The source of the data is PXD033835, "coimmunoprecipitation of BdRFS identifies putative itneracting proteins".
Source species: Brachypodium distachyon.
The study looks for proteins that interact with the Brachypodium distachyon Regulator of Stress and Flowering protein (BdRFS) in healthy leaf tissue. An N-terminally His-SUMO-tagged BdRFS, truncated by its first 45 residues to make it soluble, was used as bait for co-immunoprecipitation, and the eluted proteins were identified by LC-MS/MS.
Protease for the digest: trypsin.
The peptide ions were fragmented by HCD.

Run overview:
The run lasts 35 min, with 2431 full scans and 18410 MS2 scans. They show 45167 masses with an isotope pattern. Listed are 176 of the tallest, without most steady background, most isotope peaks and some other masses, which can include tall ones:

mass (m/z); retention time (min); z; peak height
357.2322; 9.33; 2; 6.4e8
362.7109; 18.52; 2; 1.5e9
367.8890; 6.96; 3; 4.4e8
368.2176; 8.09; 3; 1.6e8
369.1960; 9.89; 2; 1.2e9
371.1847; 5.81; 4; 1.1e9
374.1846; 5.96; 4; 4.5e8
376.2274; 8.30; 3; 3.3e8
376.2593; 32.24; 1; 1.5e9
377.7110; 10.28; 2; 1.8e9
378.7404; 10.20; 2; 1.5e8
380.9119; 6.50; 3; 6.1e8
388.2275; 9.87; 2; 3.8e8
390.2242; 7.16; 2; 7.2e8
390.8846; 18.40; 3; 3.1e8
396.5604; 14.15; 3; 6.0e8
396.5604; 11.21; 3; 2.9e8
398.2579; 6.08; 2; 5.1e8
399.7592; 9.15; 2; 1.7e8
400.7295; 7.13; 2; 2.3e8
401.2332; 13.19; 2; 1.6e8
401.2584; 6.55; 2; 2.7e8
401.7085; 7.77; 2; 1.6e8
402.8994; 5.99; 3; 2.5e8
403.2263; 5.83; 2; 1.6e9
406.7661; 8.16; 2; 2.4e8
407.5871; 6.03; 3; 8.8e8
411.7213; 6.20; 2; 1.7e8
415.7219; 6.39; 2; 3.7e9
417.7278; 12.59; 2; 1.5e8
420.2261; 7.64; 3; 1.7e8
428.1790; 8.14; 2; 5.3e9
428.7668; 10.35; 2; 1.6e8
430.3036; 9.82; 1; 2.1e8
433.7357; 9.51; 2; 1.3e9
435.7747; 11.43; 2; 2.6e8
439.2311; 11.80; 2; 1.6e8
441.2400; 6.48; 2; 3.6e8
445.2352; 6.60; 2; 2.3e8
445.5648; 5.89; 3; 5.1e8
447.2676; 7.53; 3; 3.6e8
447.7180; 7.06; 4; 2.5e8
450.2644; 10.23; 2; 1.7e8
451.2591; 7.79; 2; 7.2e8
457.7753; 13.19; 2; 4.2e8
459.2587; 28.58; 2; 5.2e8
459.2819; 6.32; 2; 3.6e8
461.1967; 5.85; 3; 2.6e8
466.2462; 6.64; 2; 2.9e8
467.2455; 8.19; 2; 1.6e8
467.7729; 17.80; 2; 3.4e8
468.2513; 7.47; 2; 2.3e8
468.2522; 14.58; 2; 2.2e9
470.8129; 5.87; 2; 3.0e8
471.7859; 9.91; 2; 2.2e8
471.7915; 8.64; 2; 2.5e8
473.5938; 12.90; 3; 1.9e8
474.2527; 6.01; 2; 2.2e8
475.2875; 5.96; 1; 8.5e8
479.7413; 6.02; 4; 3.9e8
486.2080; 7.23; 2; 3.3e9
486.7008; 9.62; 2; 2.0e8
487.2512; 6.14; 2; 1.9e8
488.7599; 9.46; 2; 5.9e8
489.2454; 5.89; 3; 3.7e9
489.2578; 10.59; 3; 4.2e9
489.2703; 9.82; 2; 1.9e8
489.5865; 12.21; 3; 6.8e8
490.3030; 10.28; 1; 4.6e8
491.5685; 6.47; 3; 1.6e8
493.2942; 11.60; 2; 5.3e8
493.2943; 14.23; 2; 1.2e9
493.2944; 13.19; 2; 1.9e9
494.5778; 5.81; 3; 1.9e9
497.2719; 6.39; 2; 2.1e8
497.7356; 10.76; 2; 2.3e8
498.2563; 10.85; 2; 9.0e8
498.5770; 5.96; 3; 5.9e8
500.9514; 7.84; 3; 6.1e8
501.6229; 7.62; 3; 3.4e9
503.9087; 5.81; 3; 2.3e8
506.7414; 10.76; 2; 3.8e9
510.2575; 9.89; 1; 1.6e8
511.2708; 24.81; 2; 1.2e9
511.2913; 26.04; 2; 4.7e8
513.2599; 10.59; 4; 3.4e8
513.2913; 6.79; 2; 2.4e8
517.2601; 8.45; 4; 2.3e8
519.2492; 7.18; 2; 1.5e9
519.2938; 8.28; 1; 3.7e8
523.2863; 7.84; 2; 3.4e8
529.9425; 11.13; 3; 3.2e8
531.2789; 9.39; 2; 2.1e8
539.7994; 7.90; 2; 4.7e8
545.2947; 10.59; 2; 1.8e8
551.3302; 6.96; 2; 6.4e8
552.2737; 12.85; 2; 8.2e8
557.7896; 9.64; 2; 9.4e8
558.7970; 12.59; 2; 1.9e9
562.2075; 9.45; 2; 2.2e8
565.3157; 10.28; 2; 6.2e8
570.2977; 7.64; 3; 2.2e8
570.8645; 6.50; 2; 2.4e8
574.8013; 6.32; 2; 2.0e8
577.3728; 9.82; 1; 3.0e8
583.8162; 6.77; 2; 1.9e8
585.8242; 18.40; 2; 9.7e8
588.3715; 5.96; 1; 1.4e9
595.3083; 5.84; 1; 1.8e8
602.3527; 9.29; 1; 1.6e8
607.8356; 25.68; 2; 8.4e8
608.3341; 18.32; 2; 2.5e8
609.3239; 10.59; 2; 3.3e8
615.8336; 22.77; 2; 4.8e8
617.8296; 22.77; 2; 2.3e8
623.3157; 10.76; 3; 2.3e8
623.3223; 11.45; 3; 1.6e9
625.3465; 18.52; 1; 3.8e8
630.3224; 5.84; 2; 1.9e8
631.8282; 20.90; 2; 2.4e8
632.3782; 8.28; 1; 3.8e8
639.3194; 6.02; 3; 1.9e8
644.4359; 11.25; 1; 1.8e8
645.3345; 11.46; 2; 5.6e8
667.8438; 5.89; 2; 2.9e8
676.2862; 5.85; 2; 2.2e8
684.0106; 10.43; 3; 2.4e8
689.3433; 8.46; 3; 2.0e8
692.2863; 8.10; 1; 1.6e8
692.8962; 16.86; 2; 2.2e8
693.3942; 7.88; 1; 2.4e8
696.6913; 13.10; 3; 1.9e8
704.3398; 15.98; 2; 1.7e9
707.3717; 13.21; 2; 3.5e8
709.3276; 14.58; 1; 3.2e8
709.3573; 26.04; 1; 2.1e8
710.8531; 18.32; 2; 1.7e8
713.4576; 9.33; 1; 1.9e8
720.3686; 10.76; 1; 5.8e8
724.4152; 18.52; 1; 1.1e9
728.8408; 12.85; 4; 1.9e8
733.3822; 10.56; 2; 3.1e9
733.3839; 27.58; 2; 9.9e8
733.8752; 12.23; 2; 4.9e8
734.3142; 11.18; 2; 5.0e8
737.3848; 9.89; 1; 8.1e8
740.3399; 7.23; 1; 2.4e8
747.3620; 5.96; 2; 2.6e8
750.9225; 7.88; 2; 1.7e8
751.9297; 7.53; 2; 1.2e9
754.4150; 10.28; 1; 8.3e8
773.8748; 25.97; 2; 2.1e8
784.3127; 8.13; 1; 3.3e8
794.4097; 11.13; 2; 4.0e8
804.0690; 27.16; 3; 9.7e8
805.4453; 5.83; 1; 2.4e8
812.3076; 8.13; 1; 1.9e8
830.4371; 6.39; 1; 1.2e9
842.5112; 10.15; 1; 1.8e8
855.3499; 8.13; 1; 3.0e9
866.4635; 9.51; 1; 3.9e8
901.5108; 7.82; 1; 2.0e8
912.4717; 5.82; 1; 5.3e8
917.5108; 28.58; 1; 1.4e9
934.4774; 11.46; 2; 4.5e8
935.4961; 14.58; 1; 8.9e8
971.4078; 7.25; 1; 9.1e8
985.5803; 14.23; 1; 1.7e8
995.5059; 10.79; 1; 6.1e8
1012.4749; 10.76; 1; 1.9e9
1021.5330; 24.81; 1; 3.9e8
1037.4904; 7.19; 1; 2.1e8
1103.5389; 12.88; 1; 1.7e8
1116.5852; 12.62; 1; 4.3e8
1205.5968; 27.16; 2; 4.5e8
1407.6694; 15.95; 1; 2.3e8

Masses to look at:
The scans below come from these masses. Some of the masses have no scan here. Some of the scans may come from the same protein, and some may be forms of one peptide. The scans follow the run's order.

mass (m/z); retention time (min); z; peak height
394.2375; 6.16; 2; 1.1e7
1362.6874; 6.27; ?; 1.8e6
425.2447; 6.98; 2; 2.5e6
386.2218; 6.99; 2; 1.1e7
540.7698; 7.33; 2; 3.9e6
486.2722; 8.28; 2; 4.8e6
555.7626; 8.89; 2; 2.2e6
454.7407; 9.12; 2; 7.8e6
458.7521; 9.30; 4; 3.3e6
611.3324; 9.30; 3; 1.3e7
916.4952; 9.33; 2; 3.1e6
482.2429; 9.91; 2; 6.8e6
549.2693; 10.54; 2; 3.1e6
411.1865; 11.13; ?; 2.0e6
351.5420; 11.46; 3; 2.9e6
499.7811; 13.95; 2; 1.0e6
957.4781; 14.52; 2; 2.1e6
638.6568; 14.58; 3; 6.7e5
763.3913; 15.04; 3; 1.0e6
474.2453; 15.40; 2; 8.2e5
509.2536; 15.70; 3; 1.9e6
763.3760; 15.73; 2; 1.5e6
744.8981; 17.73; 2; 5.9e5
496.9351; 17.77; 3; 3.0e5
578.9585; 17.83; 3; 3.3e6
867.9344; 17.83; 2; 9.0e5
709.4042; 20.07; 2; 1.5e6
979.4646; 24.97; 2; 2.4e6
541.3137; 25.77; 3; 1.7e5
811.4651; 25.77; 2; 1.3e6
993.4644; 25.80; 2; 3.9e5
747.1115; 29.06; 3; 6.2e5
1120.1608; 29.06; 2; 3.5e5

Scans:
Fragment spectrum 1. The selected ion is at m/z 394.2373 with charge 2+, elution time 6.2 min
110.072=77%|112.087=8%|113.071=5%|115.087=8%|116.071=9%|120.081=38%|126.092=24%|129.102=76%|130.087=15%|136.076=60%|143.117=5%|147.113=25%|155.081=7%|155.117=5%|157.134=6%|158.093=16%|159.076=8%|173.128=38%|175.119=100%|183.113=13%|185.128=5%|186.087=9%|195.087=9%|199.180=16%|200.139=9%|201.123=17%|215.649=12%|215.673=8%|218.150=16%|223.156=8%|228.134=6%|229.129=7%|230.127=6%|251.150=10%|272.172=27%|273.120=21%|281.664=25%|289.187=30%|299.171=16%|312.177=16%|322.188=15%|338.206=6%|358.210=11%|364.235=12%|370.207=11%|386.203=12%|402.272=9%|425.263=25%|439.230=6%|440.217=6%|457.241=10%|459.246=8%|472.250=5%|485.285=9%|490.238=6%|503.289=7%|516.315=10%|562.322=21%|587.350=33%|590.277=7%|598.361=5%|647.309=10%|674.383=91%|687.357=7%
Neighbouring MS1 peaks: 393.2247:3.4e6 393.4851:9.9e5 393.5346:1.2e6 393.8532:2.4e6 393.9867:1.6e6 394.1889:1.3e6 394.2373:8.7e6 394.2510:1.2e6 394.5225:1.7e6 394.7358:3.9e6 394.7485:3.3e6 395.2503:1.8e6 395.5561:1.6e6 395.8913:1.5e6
Shortlist:
1. ISANIAAK (prob. 0.99)
Fragment matches:
* 129.102 = y1-H2O
* 130.087 = y1-NH3
* 147.113 = y1
* 173.128 = a2
* 183.113 = b2-H2O
* 200.139 = y2-H2O
* 201.123 = b2
* 218.150 = y2
* 273.120 = int. SAN
* 289.187 = y3
* 299.171 = int. ANI
* 358.210 = a4
* 370.207 = int. ANIA
* 386.203 = b4
* 402.272 = y4
* 516.315 = y5
* 587.350 = y6
* 674.383 = y7

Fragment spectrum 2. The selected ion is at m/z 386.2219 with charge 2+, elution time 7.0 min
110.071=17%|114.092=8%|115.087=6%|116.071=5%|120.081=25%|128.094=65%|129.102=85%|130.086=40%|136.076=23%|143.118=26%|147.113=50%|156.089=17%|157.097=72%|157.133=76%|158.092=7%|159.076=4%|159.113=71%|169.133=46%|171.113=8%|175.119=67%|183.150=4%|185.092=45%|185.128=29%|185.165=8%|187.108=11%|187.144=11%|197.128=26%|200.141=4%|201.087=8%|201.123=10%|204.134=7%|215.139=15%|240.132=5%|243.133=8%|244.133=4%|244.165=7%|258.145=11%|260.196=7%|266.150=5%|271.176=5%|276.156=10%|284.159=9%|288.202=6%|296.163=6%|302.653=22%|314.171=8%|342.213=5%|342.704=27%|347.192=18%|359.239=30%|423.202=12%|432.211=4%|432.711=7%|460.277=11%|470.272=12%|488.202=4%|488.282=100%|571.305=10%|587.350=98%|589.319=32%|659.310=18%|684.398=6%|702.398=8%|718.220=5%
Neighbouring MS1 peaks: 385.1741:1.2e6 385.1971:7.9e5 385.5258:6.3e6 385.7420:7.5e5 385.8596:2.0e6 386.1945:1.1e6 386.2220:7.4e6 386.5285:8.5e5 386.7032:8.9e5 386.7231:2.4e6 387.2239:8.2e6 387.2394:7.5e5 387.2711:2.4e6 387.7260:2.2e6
Shortlist:
1. SPVEALR (prob. 0.99)
Fragment matches:
* 157.097 = a2
* 158.092 = y1-NH3
* 175.119 = y1
* 185.092 = b2
* 266.150 = b3-H2O
* 271.176 = y2-NH3
* 284.159 = b3
* 288.202 = y2
* 314.171 = int. EAL
* 342.213 = y3-NH3
* 342.704 = y6++
* 359.239 = y3
* 470.272 = y4-H2O
* 488.282 = y4
* 587.350 = y5
* 684.398 = y6

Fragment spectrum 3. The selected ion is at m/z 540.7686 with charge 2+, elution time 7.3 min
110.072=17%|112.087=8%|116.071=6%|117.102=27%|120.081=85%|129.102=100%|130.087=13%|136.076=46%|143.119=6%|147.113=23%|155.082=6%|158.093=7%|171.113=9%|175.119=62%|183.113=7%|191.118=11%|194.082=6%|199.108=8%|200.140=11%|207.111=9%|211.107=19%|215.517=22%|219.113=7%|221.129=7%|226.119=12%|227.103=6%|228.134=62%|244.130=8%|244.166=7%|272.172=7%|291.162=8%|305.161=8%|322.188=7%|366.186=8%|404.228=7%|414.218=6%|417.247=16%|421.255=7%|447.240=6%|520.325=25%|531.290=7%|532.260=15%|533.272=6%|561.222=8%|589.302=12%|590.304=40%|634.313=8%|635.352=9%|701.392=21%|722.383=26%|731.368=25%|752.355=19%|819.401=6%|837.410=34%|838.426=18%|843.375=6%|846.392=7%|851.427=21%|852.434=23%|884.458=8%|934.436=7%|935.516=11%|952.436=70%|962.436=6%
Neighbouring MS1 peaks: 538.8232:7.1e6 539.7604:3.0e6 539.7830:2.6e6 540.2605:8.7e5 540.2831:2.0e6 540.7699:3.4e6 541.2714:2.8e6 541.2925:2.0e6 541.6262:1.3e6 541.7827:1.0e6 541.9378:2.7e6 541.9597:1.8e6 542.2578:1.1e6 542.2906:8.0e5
Shortlist:
1. KDDSDVVFR (prob. 0.99)
Fragment matches:
* 112.087 = immonium R-NH3
* 120.081 = immonium F
* 158.093 = y1-NH3
* 175.119 = y1
* 226.119 = b2-H2O
* 227.103 = b2-NH3
* 244.130 = b2
* 305.161 = y2-NH3
* 322.188 = y2
* 404.228 = y3-NH3
* 421.255 = y3
* 520.325 = y4
* 532.260 = precursor-NH3++
* 635.352 = y5
* 722.383 = y6
* 819.401 = y7-H2O
* 837.410 = y7
* 934.436 = y8-H2O
* 952.436 = y8

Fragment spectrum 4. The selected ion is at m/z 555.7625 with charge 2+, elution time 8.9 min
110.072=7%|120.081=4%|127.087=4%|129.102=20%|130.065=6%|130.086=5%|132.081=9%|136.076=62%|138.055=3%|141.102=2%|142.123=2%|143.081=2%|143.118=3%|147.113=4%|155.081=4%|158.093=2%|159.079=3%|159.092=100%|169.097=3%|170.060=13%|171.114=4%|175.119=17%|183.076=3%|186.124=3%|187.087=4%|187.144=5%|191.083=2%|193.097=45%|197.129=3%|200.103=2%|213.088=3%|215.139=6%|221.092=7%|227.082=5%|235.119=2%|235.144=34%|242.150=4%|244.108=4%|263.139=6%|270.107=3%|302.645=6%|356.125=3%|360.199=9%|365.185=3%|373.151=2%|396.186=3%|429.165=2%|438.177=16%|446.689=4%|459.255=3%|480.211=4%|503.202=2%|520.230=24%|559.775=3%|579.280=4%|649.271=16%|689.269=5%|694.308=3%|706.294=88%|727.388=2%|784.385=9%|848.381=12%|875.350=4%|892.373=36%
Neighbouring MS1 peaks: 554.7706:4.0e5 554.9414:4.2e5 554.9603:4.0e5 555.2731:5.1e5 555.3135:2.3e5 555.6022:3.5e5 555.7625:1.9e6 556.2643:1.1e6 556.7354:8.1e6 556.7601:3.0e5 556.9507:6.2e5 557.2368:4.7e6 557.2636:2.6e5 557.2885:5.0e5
Shortlist:
1. YVGPDVDAM[Oxidation]K (prob. 0.99)
Fragment matches:
* 129.102 = y1-H2O
* 130.086 = y1-NH3
* 136.076 = immonium Y
* 147.113 = y1
* 235.144 = a2
* 263.139 = b2
* 270.107 = int. GPD
* 365.185 = y3
* 396.186 = y7++
* 480.211 = y4
* 579.280 = y5
* 694.308 = y6
* 784.385 = y8-CH4SO
* 848.381 = y8
Likely co-fragmented peptide: GYWGEC[Carbamidomethyl]GQR (2+, m/z 556.74): y1 175.119, b2 221.092, y3 360.199, y4 520.230, y5 649.271, y6 706.294, y7 892.373

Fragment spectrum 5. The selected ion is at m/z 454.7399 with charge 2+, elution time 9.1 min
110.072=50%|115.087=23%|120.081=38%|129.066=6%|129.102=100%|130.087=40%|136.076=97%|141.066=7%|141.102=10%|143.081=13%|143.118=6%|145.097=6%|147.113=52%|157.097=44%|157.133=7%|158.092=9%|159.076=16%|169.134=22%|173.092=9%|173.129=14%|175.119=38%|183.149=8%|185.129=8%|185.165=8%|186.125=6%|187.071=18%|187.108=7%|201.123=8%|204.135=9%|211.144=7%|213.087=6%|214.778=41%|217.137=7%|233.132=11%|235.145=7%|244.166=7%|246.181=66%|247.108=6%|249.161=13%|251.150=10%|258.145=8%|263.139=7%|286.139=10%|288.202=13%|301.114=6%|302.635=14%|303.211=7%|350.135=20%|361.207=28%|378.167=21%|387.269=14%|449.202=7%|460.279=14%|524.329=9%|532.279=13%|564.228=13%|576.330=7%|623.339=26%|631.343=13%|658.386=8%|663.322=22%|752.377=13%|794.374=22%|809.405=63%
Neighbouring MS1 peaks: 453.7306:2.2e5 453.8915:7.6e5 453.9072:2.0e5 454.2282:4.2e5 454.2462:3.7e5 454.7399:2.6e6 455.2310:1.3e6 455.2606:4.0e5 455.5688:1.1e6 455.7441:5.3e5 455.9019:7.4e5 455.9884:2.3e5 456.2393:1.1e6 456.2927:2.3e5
Shortlist:
1. VGEYVDVK (prob. 0.99)
Fragment matches:
* 129.102 = a2
* 130.087 = y1-NH3
* 136.076 = immonium Y
* 147.113 = y1
* 157.097 = b2
* 159.076 = int. GE-CO
* 187.071 = int. GE
* 235.145 = int. YV-CO
* 246.181 = y2
* 258.145 = a3
* 263.139 = int. YV
* 286.139 = b3
* 350.135 = int. GEY
* 361.207 = y3
* 378.167 = int. YVD
* 449.202 = b4
* 460.279 = y4
* 623.339 = y5
* 752.377 = y6
* 809.405 = y7

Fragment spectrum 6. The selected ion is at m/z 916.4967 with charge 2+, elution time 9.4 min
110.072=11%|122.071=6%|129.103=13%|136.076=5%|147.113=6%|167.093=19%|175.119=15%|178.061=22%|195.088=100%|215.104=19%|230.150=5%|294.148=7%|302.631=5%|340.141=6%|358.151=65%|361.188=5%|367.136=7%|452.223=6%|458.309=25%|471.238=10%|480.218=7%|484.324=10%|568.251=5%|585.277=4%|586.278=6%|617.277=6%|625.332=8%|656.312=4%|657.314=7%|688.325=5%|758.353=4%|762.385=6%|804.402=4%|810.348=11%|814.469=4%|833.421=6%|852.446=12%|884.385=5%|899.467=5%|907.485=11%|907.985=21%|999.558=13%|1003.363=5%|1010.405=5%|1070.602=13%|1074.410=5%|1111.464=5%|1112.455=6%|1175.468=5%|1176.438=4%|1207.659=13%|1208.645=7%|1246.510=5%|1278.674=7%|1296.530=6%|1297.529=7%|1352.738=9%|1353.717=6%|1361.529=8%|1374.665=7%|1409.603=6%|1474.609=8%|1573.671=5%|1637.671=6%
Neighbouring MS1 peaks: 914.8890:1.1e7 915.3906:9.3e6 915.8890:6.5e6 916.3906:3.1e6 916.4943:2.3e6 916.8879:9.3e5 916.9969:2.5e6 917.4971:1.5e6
Shortlist:
1. KPAEQAHAANAGLDIAVR (prob. 0.90)
Fragment matches:
* 110.072 = immonium H
* 175.119 = y1
* 458.309 = y4
* 625.332 = b6
* 762.385 = b7
* 814.469 = y8
* 833.421 = b8
* 852.446 = y17++
* 907.485 = precursor-H2O++
* 907.985 = precursor-NH3++
* 999.558 = y10
* 1070.602 = y11
* 1207.659 = y12
* 1278.674 = y13
* 1374.665 = b14

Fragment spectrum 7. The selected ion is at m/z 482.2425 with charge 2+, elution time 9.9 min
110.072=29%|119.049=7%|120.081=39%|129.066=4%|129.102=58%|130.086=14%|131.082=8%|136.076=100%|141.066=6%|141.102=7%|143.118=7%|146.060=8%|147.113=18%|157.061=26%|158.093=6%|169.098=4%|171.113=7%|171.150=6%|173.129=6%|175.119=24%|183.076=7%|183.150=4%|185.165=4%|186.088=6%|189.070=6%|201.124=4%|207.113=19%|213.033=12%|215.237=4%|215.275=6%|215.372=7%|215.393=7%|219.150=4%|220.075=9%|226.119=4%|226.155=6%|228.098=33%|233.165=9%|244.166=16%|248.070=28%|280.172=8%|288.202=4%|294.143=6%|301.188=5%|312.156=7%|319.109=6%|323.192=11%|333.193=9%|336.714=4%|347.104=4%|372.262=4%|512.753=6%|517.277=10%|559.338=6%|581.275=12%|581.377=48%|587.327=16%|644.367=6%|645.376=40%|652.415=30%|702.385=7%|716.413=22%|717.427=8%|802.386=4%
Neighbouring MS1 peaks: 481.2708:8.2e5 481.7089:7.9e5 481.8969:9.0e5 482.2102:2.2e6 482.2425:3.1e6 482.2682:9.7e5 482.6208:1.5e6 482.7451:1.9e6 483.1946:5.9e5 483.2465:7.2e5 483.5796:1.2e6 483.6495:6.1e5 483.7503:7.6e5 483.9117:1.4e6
Shortlist:
1. SC[Carbamidomethyl]APLM[Oxidation]LR (prob. 0.95)
Fragment matches:
* 158.093 = y1-NH3
* 175.119 = y1
* 220.075 = a2
* 248.070 = b2
* 288.202 = y2
* 319.109 = b3
* 323.192 = y5++
* 581.377 = y5-CH4SO
* 645.376 = y5
* 652.415 = y6-CH4SO
* 716.413 = y6

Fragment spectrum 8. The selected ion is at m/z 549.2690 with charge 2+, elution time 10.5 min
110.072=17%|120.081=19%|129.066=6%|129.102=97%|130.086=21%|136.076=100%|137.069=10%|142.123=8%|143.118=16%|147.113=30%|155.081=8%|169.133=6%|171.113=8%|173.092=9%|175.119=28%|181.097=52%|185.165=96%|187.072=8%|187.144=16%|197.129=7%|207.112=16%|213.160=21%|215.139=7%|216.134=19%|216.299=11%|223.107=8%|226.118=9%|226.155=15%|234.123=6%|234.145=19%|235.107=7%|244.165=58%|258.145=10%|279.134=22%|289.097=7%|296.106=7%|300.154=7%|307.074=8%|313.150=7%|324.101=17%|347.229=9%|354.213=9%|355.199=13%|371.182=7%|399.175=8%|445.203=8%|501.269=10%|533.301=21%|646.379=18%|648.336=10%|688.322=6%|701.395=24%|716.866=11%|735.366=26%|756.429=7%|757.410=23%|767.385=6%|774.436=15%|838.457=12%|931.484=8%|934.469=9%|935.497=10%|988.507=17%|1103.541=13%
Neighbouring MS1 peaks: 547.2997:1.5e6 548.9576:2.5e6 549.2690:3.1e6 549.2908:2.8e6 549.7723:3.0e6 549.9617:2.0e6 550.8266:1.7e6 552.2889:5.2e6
Shortlist:
1. YC[Carbamidomethyl]QLGELSK (prob. 0.99)
Fragment matches:
* 129.102 = y1-H2O
* 130.086 = y1-NH3
* 136.076 = immonium Y
* 147.113 = y1
* 216.134 = y2-H2O
* 234.145 = y2
* 258.145 = y5-H2O++
* 296.106 = a2
* 300.154 = int. LGE
* 324.101 = b2
* 347.229 = y3
* 646.379 = y6
* 756.429 = y7-H2O
* 757.410 = y7-NH3
* 774.436 = y7
* 934.469 = y8
Likely co-fragmented peptide: LVNSKDGPVSFEQPK (3+, m/z 548.96): b2 213.160, y2 244.165, y4 501.269, y5 648.336, y6 735.366, y8 931.484, y9 988.507, y10 1103.541

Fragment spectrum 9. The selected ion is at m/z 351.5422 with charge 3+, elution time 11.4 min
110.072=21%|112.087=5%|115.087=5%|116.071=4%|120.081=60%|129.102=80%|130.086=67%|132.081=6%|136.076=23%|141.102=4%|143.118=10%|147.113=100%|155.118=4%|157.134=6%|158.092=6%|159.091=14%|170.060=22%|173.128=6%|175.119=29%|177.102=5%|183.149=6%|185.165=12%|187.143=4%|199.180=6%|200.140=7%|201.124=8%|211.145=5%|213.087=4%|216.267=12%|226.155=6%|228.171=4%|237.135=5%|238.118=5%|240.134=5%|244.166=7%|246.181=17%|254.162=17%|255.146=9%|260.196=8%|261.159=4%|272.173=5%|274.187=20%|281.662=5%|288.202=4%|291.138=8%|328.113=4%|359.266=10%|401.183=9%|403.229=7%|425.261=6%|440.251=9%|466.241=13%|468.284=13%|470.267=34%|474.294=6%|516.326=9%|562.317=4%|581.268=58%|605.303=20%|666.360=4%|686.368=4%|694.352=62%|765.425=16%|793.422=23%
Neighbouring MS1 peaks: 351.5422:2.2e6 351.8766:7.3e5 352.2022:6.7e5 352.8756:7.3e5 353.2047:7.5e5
Shortlist:
1. LPRPDDLVK (prob. 0.99)
Fragment matches:
* 112.087 = immonium R-NH3
* 129.102 = y1-H2O
* 130.086 = y1-NH3
* 147.113 = y1
* 175.119 = b3-H2O++
* 183.149 = a2
* 211.145 = b2
* 228.171 = y2-H2O
* 246.181 = y2
* 328.113 = int. PDD
* 359.266 = y3
* 466.241 = int. PRPD
* 470.267 = y8++
* 474.294 = y4
* 581.268 = int. PRPDD
* 666.360 = a6
* 686.368 = y6
* 694.352 = b6

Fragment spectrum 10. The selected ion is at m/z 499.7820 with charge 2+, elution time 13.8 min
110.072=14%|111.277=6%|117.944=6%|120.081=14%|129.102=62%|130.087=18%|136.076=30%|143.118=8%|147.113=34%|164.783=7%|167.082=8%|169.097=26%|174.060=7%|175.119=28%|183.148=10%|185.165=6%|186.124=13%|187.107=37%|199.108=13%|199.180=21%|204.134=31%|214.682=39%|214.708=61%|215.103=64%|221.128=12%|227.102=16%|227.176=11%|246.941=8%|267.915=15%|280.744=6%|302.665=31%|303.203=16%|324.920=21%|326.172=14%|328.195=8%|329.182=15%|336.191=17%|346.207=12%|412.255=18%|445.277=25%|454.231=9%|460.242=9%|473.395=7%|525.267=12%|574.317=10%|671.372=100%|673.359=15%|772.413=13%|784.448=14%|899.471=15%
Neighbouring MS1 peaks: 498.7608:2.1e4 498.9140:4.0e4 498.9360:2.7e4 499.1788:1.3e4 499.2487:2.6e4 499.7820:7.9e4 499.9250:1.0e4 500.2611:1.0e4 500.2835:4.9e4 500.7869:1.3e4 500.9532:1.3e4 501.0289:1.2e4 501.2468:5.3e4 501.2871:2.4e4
Shortlist:
1. VDLPEVQAK (prob. 0.99)
Fragment matches:
* 129.102 = y1-H2O
* 130.087 = y1-NH3
* 147.113 = y1
* 187.107 = a2
* 215.103 = b2
* 326.172 = int. DLP
* 329.182 = y3-NH3
* 336.191 = y6++
* 346.207 = y3
* 445.277 = y4
* 454.231 = int. PEVQ
* 525.267 = int. PEVQA
* 574.317 = y5
* 671.372 = y6
* 784.448 = y7
* 899.471 = y8

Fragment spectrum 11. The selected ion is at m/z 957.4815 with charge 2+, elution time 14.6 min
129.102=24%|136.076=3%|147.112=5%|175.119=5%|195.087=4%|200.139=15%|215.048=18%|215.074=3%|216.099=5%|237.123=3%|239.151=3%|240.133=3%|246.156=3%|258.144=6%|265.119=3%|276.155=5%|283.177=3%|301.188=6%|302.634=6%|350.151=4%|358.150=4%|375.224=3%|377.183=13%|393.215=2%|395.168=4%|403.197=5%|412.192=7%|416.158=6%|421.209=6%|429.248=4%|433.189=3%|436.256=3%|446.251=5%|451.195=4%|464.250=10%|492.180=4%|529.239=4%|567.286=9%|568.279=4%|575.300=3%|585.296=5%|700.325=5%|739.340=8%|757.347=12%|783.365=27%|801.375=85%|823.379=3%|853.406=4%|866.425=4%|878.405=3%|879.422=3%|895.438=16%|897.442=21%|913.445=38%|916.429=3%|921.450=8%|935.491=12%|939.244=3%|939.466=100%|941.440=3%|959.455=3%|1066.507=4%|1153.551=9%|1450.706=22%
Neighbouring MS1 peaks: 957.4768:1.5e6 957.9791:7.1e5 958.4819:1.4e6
Shortlist:
1. AKTYPTVSAEYQEAVEK (prob. 0.99)
Fragment matches:
* 129.102 = y1-H2O
* 136.076 = immonium Y
* 147.112 = y1
* 200.139 = b2
* 258.144 = y2-H2O
* 276.155 = y2
* 283.177 = b3-H2O
* 301.188 = b3
* 375.224 = y3
* 393.215 = int. KTY
* 436.256 = a4
* 464.250 = b4
* 575.300 = y5
* 866.425 = y7
* 913.445 = y16-NH3++
* 1066.507 = y9
* 1450.706 = y13

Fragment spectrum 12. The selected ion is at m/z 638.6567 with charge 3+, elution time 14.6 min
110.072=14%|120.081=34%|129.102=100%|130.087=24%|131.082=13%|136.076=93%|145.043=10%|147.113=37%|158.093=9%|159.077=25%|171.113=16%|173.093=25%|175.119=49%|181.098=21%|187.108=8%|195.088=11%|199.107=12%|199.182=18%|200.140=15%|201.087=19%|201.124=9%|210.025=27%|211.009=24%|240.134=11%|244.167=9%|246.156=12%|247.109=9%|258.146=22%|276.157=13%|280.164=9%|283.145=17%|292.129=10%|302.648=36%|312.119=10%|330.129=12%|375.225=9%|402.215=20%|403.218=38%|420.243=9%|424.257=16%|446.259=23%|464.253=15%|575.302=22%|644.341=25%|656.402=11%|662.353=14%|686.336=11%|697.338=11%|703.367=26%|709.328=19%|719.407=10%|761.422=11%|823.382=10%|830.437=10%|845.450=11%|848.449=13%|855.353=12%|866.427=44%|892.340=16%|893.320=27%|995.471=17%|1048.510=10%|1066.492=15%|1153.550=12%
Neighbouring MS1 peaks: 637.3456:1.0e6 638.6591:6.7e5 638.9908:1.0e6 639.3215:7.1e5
Same neutral mass as scan 11, at another charge and at about the same time. Shared peaks include scan 11's b2, b4, y1, y2, y3, y5, y7 and y9.
Shortlist:
1. AKTYPTVSAEYQEAVEK (prob. 0.99)
Fragment matches:
* 129.102 = y1-H2O
* 130.087 = y1-NH3
* 136.076 = immonium Y
* 147.113 = y1
* 200.140 = b2
* 258.146 = y2-H2O
* 276.157 = y2
* 375.225 = y3
* 446.259 = y4
* 464.253 = b4
* 575.302 = y5
* 644.341 = b6-H2O
* 662.353 = b6
* 686.336 = y6-NH3
* 703.367 = y6
* 761.422 = b7
* 830.437 = b8-H2O
* 848.449 = b8
* 866.427 = y7
* 995.471 = y8
* 1066.492 = y9
* 1153.550 = y10

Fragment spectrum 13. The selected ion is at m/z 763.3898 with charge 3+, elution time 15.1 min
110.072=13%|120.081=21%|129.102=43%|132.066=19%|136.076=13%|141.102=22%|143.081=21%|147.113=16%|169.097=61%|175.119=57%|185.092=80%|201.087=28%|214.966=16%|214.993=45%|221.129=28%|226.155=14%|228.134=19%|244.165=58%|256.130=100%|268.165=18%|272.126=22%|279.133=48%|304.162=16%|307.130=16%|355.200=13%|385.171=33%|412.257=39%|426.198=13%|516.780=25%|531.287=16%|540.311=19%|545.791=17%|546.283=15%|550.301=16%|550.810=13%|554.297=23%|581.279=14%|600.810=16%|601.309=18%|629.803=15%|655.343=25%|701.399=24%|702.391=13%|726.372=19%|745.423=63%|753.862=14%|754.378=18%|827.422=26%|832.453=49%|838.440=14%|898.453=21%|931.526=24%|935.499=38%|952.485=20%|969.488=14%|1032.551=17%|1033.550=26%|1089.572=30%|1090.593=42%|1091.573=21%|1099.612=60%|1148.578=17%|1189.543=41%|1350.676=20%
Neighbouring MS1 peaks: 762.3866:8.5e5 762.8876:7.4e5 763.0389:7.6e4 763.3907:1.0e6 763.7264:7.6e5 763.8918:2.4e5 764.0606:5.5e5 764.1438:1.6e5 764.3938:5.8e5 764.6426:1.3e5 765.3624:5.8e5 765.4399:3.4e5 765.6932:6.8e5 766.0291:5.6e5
Shortlist:
1. SSGSYHKEDVVPAVSPLTASTR (prob. 0.60)
2. something unlisted (prob. 0.40)
Fragment matches:
* 110.072 = immonium H
* 136.076 = immonium Y
* 175.119 = y1
* 745.423 = y7
* 832.453 = y8
* 931.526 = y9
* 1099.612 = y11
* 1189.543 = b11

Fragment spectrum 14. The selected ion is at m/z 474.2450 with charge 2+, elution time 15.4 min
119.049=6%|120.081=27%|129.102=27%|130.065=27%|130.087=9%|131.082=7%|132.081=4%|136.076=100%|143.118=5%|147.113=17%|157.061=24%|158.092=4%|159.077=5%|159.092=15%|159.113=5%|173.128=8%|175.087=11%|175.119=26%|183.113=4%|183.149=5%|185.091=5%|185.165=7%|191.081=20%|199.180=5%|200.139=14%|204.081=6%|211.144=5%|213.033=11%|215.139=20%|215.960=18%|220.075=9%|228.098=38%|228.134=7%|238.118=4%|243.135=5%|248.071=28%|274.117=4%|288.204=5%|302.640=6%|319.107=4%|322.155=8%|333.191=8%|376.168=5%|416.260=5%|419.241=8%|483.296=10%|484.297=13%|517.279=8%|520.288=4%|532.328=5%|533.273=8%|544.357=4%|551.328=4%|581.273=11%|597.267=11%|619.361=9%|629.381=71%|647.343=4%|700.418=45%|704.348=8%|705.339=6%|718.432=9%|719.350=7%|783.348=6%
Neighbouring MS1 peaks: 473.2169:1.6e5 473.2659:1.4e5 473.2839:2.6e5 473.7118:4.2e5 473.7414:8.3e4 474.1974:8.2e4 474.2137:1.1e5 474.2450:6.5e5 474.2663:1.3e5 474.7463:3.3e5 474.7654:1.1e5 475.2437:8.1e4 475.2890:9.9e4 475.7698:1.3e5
Against scan 7, this peptide measures about 16.00 Da lighter. Shared peaks include scan 7's b2, b3, y1 and y2. Shifted by that mass: scan 7's y5 to 629.381, y6 to 700.418.
Shortlist:
1. SC[Carbamidomethyl]APLMLR (prob. 0.98)
Fragment matches:
* 158.092 = y1-NH3
* 175.119 = y1
* 220.075 = a2
* 248.071 = b2
* 288.204 = y2
* 319.107 = b3
* 419.241 = y3
* 532.328 = y4
* 629.381 = y5
* 700.418 = y6

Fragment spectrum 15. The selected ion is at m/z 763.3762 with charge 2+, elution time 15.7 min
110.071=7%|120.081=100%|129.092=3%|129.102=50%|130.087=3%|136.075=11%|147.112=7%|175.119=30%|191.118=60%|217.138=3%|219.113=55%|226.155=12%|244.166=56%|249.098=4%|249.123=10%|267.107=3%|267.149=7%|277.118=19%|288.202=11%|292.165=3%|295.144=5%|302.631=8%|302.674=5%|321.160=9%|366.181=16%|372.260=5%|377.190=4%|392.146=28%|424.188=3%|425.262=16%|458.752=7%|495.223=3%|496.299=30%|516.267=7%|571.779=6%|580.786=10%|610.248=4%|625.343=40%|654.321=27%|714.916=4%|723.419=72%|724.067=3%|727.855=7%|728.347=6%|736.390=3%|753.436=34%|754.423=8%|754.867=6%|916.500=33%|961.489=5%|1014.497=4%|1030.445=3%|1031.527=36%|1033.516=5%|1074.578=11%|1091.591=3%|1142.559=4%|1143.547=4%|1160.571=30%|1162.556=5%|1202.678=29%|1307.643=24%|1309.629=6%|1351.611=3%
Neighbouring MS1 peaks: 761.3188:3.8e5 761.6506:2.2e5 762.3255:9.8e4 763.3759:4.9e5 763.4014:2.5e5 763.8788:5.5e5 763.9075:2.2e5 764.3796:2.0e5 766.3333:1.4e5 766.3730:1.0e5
Shortlist:
1. AFFEDYKEAHLR (prob. 0.99)
Fragment matches:
* 110.071 = immonium H
* 120.081 = immonium F
* 136.075 = immonium Y
* 175.119 = y1
* 191.118 = a2
* 219.113 = b2
* 249.123 = int. FE-CO
* 267.149 = int. FF-CO
* 277.118 = int. FE
* 288.202 = y2
* 292.165 = int. YK
* 295.144 = int. FF
* 366.181 = b3
* 392.146 = int. FED
* 424.188 = int. FFE
* 425.262 = y3
* 458.752 = y7++
* 495.223 = b4
* 496.299 = y4
* 516.267 = y8++
* 571.779 = y9-H2O++
* 580.786 = y9++
* 610.248 = b5
* 625.343 = y5
* 654.321 = y10++
* 727.855 = y11++
* 753.436 = y6
* 754.867 = precursor-NH3++
* 916.500 = y7
* 1014.497 = y8-NH3
* 1030.445 = b8
* 1031.527 = y8
* 1142.559 = y9-H2O
* 1143.547 = y9-NH3
* 1160.571 = y9
* 1307.643 = y10

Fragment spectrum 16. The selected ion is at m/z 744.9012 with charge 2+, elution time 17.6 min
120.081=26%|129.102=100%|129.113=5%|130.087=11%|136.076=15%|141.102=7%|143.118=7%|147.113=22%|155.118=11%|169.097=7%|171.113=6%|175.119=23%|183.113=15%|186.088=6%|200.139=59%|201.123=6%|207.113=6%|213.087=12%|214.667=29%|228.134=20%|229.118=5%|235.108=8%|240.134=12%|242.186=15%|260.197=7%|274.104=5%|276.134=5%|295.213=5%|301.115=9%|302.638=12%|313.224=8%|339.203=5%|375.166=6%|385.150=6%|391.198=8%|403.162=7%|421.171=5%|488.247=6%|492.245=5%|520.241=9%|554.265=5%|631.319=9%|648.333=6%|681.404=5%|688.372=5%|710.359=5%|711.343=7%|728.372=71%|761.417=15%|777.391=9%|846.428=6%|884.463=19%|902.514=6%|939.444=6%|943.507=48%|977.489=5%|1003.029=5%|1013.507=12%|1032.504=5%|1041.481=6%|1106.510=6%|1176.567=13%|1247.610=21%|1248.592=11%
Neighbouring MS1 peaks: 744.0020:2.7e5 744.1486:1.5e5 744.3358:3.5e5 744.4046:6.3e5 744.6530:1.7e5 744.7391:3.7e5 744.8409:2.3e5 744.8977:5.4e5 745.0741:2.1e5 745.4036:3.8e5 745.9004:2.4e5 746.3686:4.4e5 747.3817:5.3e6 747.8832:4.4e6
Shortlist:
1. LKAYEGVPPPFDR (prob. 0.99)
Fragment matches:
* 120.081 = immonium F
* 129.113 = immonium R
* 136.076 = immonium Y
* 175.119 = y1
* 242.186 = b2
* 295.213 = b3-H2O
* 313.224 = b3
* 421.171 = int. AYEG
* 492.245 = int. KAYE
* 554.265 = int. PPPFD
* 631.319 = y5
* 710.359 = y6-H2O
* 711.343 = y6-NH3
* 728.372 = y6
* 761.417 = b7
* 884.463 = y8
* 1013.507 = y9
* 1176.567 = y10
* 1247.610 = y11

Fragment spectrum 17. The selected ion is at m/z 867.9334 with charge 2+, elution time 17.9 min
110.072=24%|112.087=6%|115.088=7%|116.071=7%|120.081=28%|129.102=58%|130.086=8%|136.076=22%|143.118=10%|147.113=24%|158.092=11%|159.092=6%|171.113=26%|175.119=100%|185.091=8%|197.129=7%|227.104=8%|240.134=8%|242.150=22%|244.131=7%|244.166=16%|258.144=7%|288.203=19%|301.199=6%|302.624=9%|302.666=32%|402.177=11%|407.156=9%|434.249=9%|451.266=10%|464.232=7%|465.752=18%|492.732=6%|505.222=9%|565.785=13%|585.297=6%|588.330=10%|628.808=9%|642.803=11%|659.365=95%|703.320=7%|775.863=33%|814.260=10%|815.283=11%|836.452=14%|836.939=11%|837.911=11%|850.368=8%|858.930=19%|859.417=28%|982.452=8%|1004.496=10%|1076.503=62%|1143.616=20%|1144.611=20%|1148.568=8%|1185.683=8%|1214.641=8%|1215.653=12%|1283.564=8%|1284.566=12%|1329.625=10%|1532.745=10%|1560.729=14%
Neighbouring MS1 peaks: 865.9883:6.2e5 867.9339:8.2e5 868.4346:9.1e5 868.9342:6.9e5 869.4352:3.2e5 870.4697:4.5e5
Shortlist:
1. GLAFSEAERDAHYLR (prob. 0.99)
Fragment matches:
* 110.072 = immonium H
* 112.087 = immonium R-NH3
* 120.081 = immonium F
* 136.076 = immonium Y
* 143.118 = a2
* 158.092 = y1-NH3
* 171.113 = b2
* 175.119 = y1
* 242.150 = b3
* 288.203 = y2
* 451.266 = y3
* 465.752 = y7++
* 565.785 = y9++
* 588.330 = y4
* 642.803 = b12++
* 659.365 = y5
* 858.930 = precursor-H2O++
* 859.417 = precursor-NH3++
* 1076.503 = b10
* 1329.625 = y11-NH3
* 1532.745 = a14
* 1560.729 = b14

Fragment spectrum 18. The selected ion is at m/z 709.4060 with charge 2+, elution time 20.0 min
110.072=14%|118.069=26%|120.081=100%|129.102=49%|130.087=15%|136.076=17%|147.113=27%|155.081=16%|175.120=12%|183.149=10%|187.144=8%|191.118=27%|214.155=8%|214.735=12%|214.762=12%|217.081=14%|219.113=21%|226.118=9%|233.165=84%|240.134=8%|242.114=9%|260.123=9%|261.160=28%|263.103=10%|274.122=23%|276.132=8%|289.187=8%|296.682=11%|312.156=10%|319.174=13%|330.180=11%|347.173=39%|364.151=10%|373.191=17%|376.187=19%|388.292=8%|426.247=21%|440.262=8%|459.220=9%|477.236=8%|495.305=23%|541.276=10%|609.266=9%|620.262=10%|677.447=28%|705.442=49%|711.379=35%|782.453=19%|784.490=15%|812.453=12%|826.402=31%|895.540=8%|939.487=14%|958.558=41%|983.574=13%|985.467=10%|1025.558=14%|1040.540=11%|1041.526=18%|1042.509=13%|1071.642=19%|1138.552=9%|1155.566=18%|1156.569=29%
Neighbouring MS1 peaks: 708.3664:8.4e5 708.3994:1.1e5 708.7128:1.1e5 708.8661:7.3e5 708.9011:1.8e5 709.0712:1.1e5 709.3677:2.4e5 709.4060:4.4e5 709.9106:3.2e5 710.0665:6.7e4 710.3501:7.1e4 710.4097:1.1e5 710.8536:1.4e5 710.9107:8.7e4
Shortlist:
1. AFQIGAVEVDKIK (prob. 0.90)
Fragment matches:
* 120.081 = immonium F
* 129.102 = y1-H2O
* 130.087 = y1-NH3
* 147.113 = y1
* 191.118 = a2
* 219.113 = b2
* 319.174 = a3
* 347.173 = b3
* 388.292 = y3
* 958.558 = y9
* 1071.642 = y10
Likely co-fragmented peptide: LFDTLDGLDHAAK (2+, m/z 708.36): b2 261.160, y3 289.187, b3 376.187, y4 426.247, b4 477.236, y5 541.276, y7 711.379, y8 826.402, y9 939.487, y10 1040.540, y11 1155.566

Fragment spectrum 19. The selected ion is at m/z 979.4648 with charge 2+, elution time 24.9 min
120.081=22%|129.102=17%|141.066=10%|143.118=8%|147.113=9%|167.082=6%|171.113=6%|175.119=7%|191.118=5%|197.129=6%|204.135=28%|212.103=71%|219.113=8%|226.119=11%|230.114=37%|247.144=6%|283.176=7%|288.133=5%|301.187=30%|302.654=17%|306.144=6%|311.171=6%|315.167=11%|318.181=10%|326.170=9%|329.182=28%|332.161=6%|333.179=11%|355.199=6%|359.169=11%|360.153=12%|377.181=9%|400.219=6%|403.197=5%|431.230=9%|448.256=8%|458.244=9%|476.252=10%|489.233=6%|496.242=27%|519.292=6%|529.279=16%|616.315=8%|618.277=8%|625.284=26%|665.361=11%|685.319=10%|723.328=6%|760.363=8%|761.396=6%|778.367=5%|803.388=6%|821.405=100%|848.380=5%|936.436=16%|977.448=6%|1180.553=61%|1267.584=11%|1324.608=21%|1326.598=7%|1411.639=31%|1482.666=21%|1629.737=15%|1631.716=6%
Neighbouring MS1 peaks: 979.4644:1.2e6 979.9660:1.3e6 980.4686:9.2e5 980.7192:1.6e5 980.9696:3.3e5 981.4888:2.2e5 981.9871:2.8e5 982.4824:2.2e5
Shortlist:
1. GTAVFASGSPFDPVEYEGK (prob. 0.99)
Fragment matches:
* 120.081 = immonium F
* 129.102 = y1-H2O
* 141.066 = b2-H2O
* 143.118 = int. AV-CO
* 147.113 = y1
* 171.113 = int. AV
* 191.118 = int. FA-CO
* 197.129 = int. PV
* 204.135 = y2
* 212.103 = b3-H2O
* 219.113 = int. FA
* 230.114 = b3
* 247.144 = int. VF
* 288.133 = int. FAS-H2O
* 301.187 = a4
* 306.144 = int. FAS
* 311.171 = b4-H2O
* 315.167 = y3-H2O
* 318.181 = int. AVF
* 326.170 = int. PVE
* 329.182 = b4
* 332.161 = int. SPF
* 333.179 = y3
* 448.256 = a5
* 458.244 = b5-H2O
* 476.252 = b5
* 489.233 = int. PVEY
* 496.242 = y4
* 529.279 = b6-H2O
* 616.315 = b7-H2O
* 618.277 = int. PVEYE
* 625.284 = y5
* 685.319 = int. PFDPVE
* 760.363 = b9-H2O
* 778.367 = b9
* 803.388 = y7-H2O
* 821.405 = y7
* 936.436 = y8
* 1180.553 = y10
* 1267.584 = y11
* 1324.608 = y12
* 1411.639 = y13
* 1482.666 = y14
* 1629.737 = y15

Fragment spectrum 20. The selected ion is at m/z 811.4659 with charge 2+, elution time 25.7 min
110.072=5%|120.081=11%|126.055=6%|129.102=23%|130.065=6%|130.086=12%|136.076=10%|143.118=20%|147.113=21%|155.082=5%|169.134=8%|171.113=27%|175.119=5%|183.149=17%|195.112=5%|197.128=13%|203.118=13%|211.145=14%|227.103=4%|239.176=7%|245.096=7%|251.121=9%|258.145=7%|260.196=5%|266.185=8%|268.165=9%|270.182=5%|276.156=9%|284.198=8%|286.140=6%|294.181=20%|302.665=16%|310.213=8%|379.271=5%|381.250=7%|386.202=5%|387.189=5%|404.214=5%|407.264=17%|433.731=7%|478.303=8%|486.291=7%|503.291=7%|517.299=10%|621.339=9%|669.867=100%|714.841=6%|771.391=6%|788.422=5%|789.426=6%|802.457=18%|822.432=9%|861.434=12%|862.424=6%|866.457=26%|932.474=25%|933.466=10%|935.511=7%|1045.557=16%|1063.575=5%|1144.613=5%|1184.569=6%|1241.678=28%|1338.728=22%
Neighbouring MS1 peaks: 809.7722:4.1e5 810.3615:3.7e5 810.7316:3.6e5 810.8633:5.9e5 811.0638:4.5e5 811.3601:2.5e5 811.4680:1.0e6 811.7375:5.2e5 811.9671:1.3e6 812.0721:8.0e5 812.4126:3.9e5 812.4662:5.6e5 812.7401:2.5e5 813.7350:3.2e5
Shortlist:
1. GLLPPVIASQELQEK (prob. 0.99)
Fragment matches:
* 129.102 = y1-H2O
* 130.086 = y1-NH3
* 143.118 = a2
* 147.113 = y1
* 169.134 = int. PV-CO
* 171.113 = b2
* 183.149 = int. LP-CO
* 195.112 = int. PP
* 197.128 = int. PV
* 211.145 = int. LP
* 258.145 = y2-H2O
* 266.185 = b3-H2O
* 276.156 = y2
* 284.198 = b3
* 294.181 = int. PPV
* 310.213 = int. PVI
* 381.250 = b4
* 386.202 = y3-H2O
* 387.189 = y3-NH3
* 404.214 = y3
* 407.264 = int. LPPV
* 478.303 = b5
* 517.299 = y4
* 621.339 = y11++
* 669.867 = y12++
* 802.457 = precursor-H2O++
* 861.434 = y7
* 932.474 = y8
* 1045.557 = y9
* 1144.613 = y10
* 1241.678 = y11
* 1338.728 = y12

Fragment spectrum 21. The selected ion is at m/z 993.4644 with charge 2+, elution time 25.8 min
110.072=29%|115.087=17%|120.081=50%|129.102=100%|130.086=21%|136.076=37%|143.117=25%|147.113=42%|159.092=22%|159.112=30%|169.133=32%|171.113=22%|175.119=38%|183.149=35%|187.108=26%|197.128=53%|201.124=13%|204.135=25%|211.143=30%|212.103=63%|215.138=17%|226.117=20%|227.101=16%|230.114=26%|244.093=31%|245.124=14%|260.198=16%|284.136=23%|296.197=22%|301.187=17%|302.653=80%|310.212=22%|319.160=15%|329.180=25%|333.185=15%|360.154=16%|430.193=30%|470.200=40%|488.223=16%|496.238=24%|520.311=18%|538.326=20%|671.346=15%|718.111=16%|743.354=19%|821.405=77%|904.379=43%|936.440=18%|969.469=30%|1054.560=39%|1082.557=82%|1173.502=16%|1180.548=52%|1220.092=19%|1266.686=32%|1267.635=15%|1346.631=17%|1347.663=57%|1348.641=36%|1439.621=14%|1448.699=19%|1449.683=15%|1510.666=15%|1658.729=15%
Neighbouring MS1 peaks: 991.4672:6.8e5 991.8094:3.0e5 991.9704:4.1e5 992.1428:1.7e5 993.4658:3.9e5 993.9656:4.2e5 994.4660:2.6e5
Shortlist:
1. GTAVFAS[Formyl]GSPFDPVEYEGK (prob. 0.45)
2. GTAVFASGS[Formyl]PFDPVEYEGK (prob. 0.45)
These differ only in where the modification sits.
Fragment matches, taking the likeliest candidate:
* 120.081 = immonium F
* 129.102 = y1-H2O
* 130.086 = y1-NH3
* 136.076 = immonium Y
* 147.113 = y1
* 187.108 = y2-NH3
* 204.135 = y2
* 212.103 = b3-H2O
* 230.114 = b3
* 244.093 = int. AS[Formyl]G
* 301.187 = a4
* 329.180 = b4
* 360.154 = int. PFD
* 496.238 = y4
* 821.405 = y7
* 936.440 = y8
* 1180.548 = y10
* 1439.621 = y13
* 1510.666 = y14

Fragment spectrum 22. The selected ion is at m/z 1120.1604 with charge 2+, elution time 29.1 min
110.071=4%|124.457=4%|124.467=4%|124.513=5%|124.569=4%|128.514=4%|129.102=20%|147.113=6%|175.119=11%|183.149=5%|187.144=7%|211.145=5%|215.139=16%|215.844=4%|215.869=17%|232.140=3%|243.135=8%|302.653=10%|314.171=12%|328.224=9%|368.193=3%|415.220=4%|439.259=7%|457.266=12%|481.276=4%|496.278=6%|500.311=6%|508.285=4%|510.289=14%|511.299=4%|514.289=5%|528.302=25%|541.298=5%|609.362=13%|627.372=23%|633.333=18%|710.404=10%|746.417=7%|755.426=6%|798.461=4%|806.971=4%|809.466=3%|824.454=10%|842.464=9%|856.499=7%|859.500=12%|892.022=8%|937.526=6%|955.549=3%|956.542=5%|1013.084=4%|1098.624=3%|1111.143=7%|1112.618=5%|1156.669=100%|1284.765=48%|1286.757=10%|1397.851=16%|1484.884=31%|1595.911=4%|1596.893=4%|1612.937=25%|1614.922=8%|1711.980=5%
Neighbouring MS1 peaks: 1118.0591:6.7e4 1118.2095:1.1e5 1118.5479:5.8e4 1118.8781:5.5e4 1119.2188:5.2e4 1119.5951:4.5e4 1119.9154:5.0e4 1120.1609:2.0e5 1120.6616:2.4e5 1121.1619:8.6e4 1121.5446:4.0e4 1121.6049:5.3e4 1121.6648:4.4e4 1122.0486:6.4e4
Shortlist:
1. TLLEAVQSIKPTVLIGTSGVGR (prob. 0.99)
Fragment matches:
* 175.119 = y1
* 187.144 = a2
* 215.139 = b2
* 232.140 = y2
* 243.135 = int. LE
* 314.171 = int. LEA
* 328.224 = b3
* 439.259 = b4-H2O
* 457.266 = b4
* 500.311 = a5
* 510.289 = b5-H2O
* 528.302 = b5
* 609.362 = b6-H2O
* 627.372 = b6
* 633.333 = y7
* 746.417 = y8
* 755.426 = b7
* 798.461 = y16-NH3++
* 806.971 = y16++
* 824.454 = b8-H2O
* 842.464 = b8
* 856.499 = y17++
* 859.500 = y9
* 892.022 = y18++
* 937.526 = b9-H2O
* 955.549 = b9
* 956.542 = y19++
* 1013.084 = y20++
* 1111.143 = precursor-H2O++
* 1156.669 = y12
* 1284.765 = y13
* 1397.851 = y14
* 1484.884 = y15
* 1595.911 = y16-NH3
* 1612.937 = y16

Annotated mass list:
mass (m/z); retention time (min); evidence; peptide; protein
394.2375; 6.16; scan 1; ISANIAAK; Malic enzyme (I1HL52)
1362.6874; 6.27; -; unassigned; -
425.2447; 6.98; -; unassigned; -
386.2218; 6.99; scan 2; SPVEALR; hydroxyacylglutathione hydrolase (I1H5U9)
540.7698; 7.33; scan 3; KDDSDVVFR; Protein translocase subunit SecA (I1HF07)
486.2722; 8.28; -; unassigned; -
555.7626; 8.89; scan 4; YVGPDVDAM[Oxidation]K; PCI domain-containing protein (I1H4H3)
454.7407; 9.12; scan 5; VGEYVDVK; a variant or close relative of 60S ribosomal protein L21 (I1H9W4)
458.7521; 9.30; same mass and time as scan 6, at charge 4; KPAEQAHAANAGLDIAVR; L-ascorbate peroxidase (I1H6P1)
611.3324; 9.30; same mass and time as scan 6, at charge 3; KPAEQAHAANAGLDIAVR; L-ascorbate peroxidase (I1H6P1)
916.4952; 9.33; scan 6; KPAEQAHAANAGLDIAVR; L-ascorbate peroxidase (I1H6P1)
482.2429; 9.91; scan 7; SC[Carbamidomethyl]APLM[Oxidation]LR; L-ascorbate peroxidase (I1H6P1)
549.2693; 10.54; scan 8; YC[Carbamidomethyl]QLGELSK; 60S ribosomal protein L13a (I1H4D4)
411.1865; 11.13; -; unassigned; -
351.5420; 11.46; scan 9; LPRPDDLVK; Malic enzyme (I1HL52)
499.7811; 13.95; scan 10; VDLPEVQAK; hydroxyacylglutathione hydrolase (I1H5U9)
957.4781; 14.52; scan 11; AKTYPTVSAEYQEAVEK; L-ascorbate peroxidase (I1H6P1)
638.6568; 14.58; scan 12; AKTYPTVSAEYQEAVEK; L-ascorbate peroxidase (I1H6P1)
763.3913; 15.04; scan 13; SSGSYHKEDVVPAVSPLTASTR (uncertain); Sucrose-phosphate synthase (I1HUL8), if the peptide is right
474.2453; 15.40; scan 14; SC[Carbamidomethyl]APLMLR; L-ascorbate peroxidase (I1H6P1)
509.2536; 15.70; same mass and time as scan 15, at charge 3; AFFEDYKEAHLR; L-ascorbate peroxidase (I1H6P1)
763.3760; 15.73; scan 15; AFFEDYKEAHLR; L-ascorbate peroxidase (I1H6P1)
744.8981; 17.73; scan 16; LKAYEGVPPPFDR; 60S ribosomal protein L13a (I1H4D4)
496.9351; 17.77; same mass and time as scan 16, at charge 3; LKAYEGVPPPFDR; 60S ribosomal protein L13a (I1H4D4)
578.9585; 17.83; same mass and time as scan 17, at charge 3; GLAFSEAERDAHYLR; Malic enzyme (I1HL52)
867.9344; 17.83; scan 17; GLAFSEAERDAHYLR; Malic enzyme (I1HL52)
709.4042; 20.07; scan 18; AFQIGAVEVDKIK; Germin-like protein (I1HDW6)
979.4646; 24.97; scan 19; GTAVFASGSPFDPVEYEGK; Malic enzyme (I1HL52)
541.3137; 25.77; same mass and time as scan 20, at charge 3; GLLPPVIASQELQEK; Malic enzyme (I1HL52)
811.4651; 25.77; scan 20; GLLPPVIASQELQEK; Malic enzyme (I1HL52)
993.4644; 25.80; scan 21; GTAVFAS[Formyl]GSPFDPVEYEGK (site uncertain); Malic enzyme (I1HL52)
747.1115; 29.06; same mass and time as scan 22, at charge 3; TLLEAVQSIKPTVLIGTSGVGR; Malic enzyme (I1HL52)
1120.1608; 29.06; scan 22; TLLEAVQSIKPTVLIGTSGVGR; Malic enzyme (I1HL52)

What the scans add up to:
- Scans 1, 9, 17, 19, 20, 21 and 22: 6 peptides of Malic enzyme (LOC100833074, I1HL52). These scans cover residues 43-72, 381-402, 444-462, 526-533 and 547-555 of its 570 residues.
- Scans 2 and 10: 2 peptides of hydroxyacylglutathione hydrolase (LOC100831277, I1H5U9). These scans cover residues 228-236 and 241-247 of its 258 residues.
- Scans 6, 7, 11, 12, 14 and 15: 4 peptides of L-ascorbate peroxidase (LOC100838031, I1H6P1). These scans cover residues 2-18, 31-38, 62-79 and 230-241 of its 250 residues.
- Scans 8 and 16: 2 peptides of 60S ribosomal protein L13a (LOC100846133, I1H4D4). These scans cover residues 107-119 and 140-148 of its 206 residues.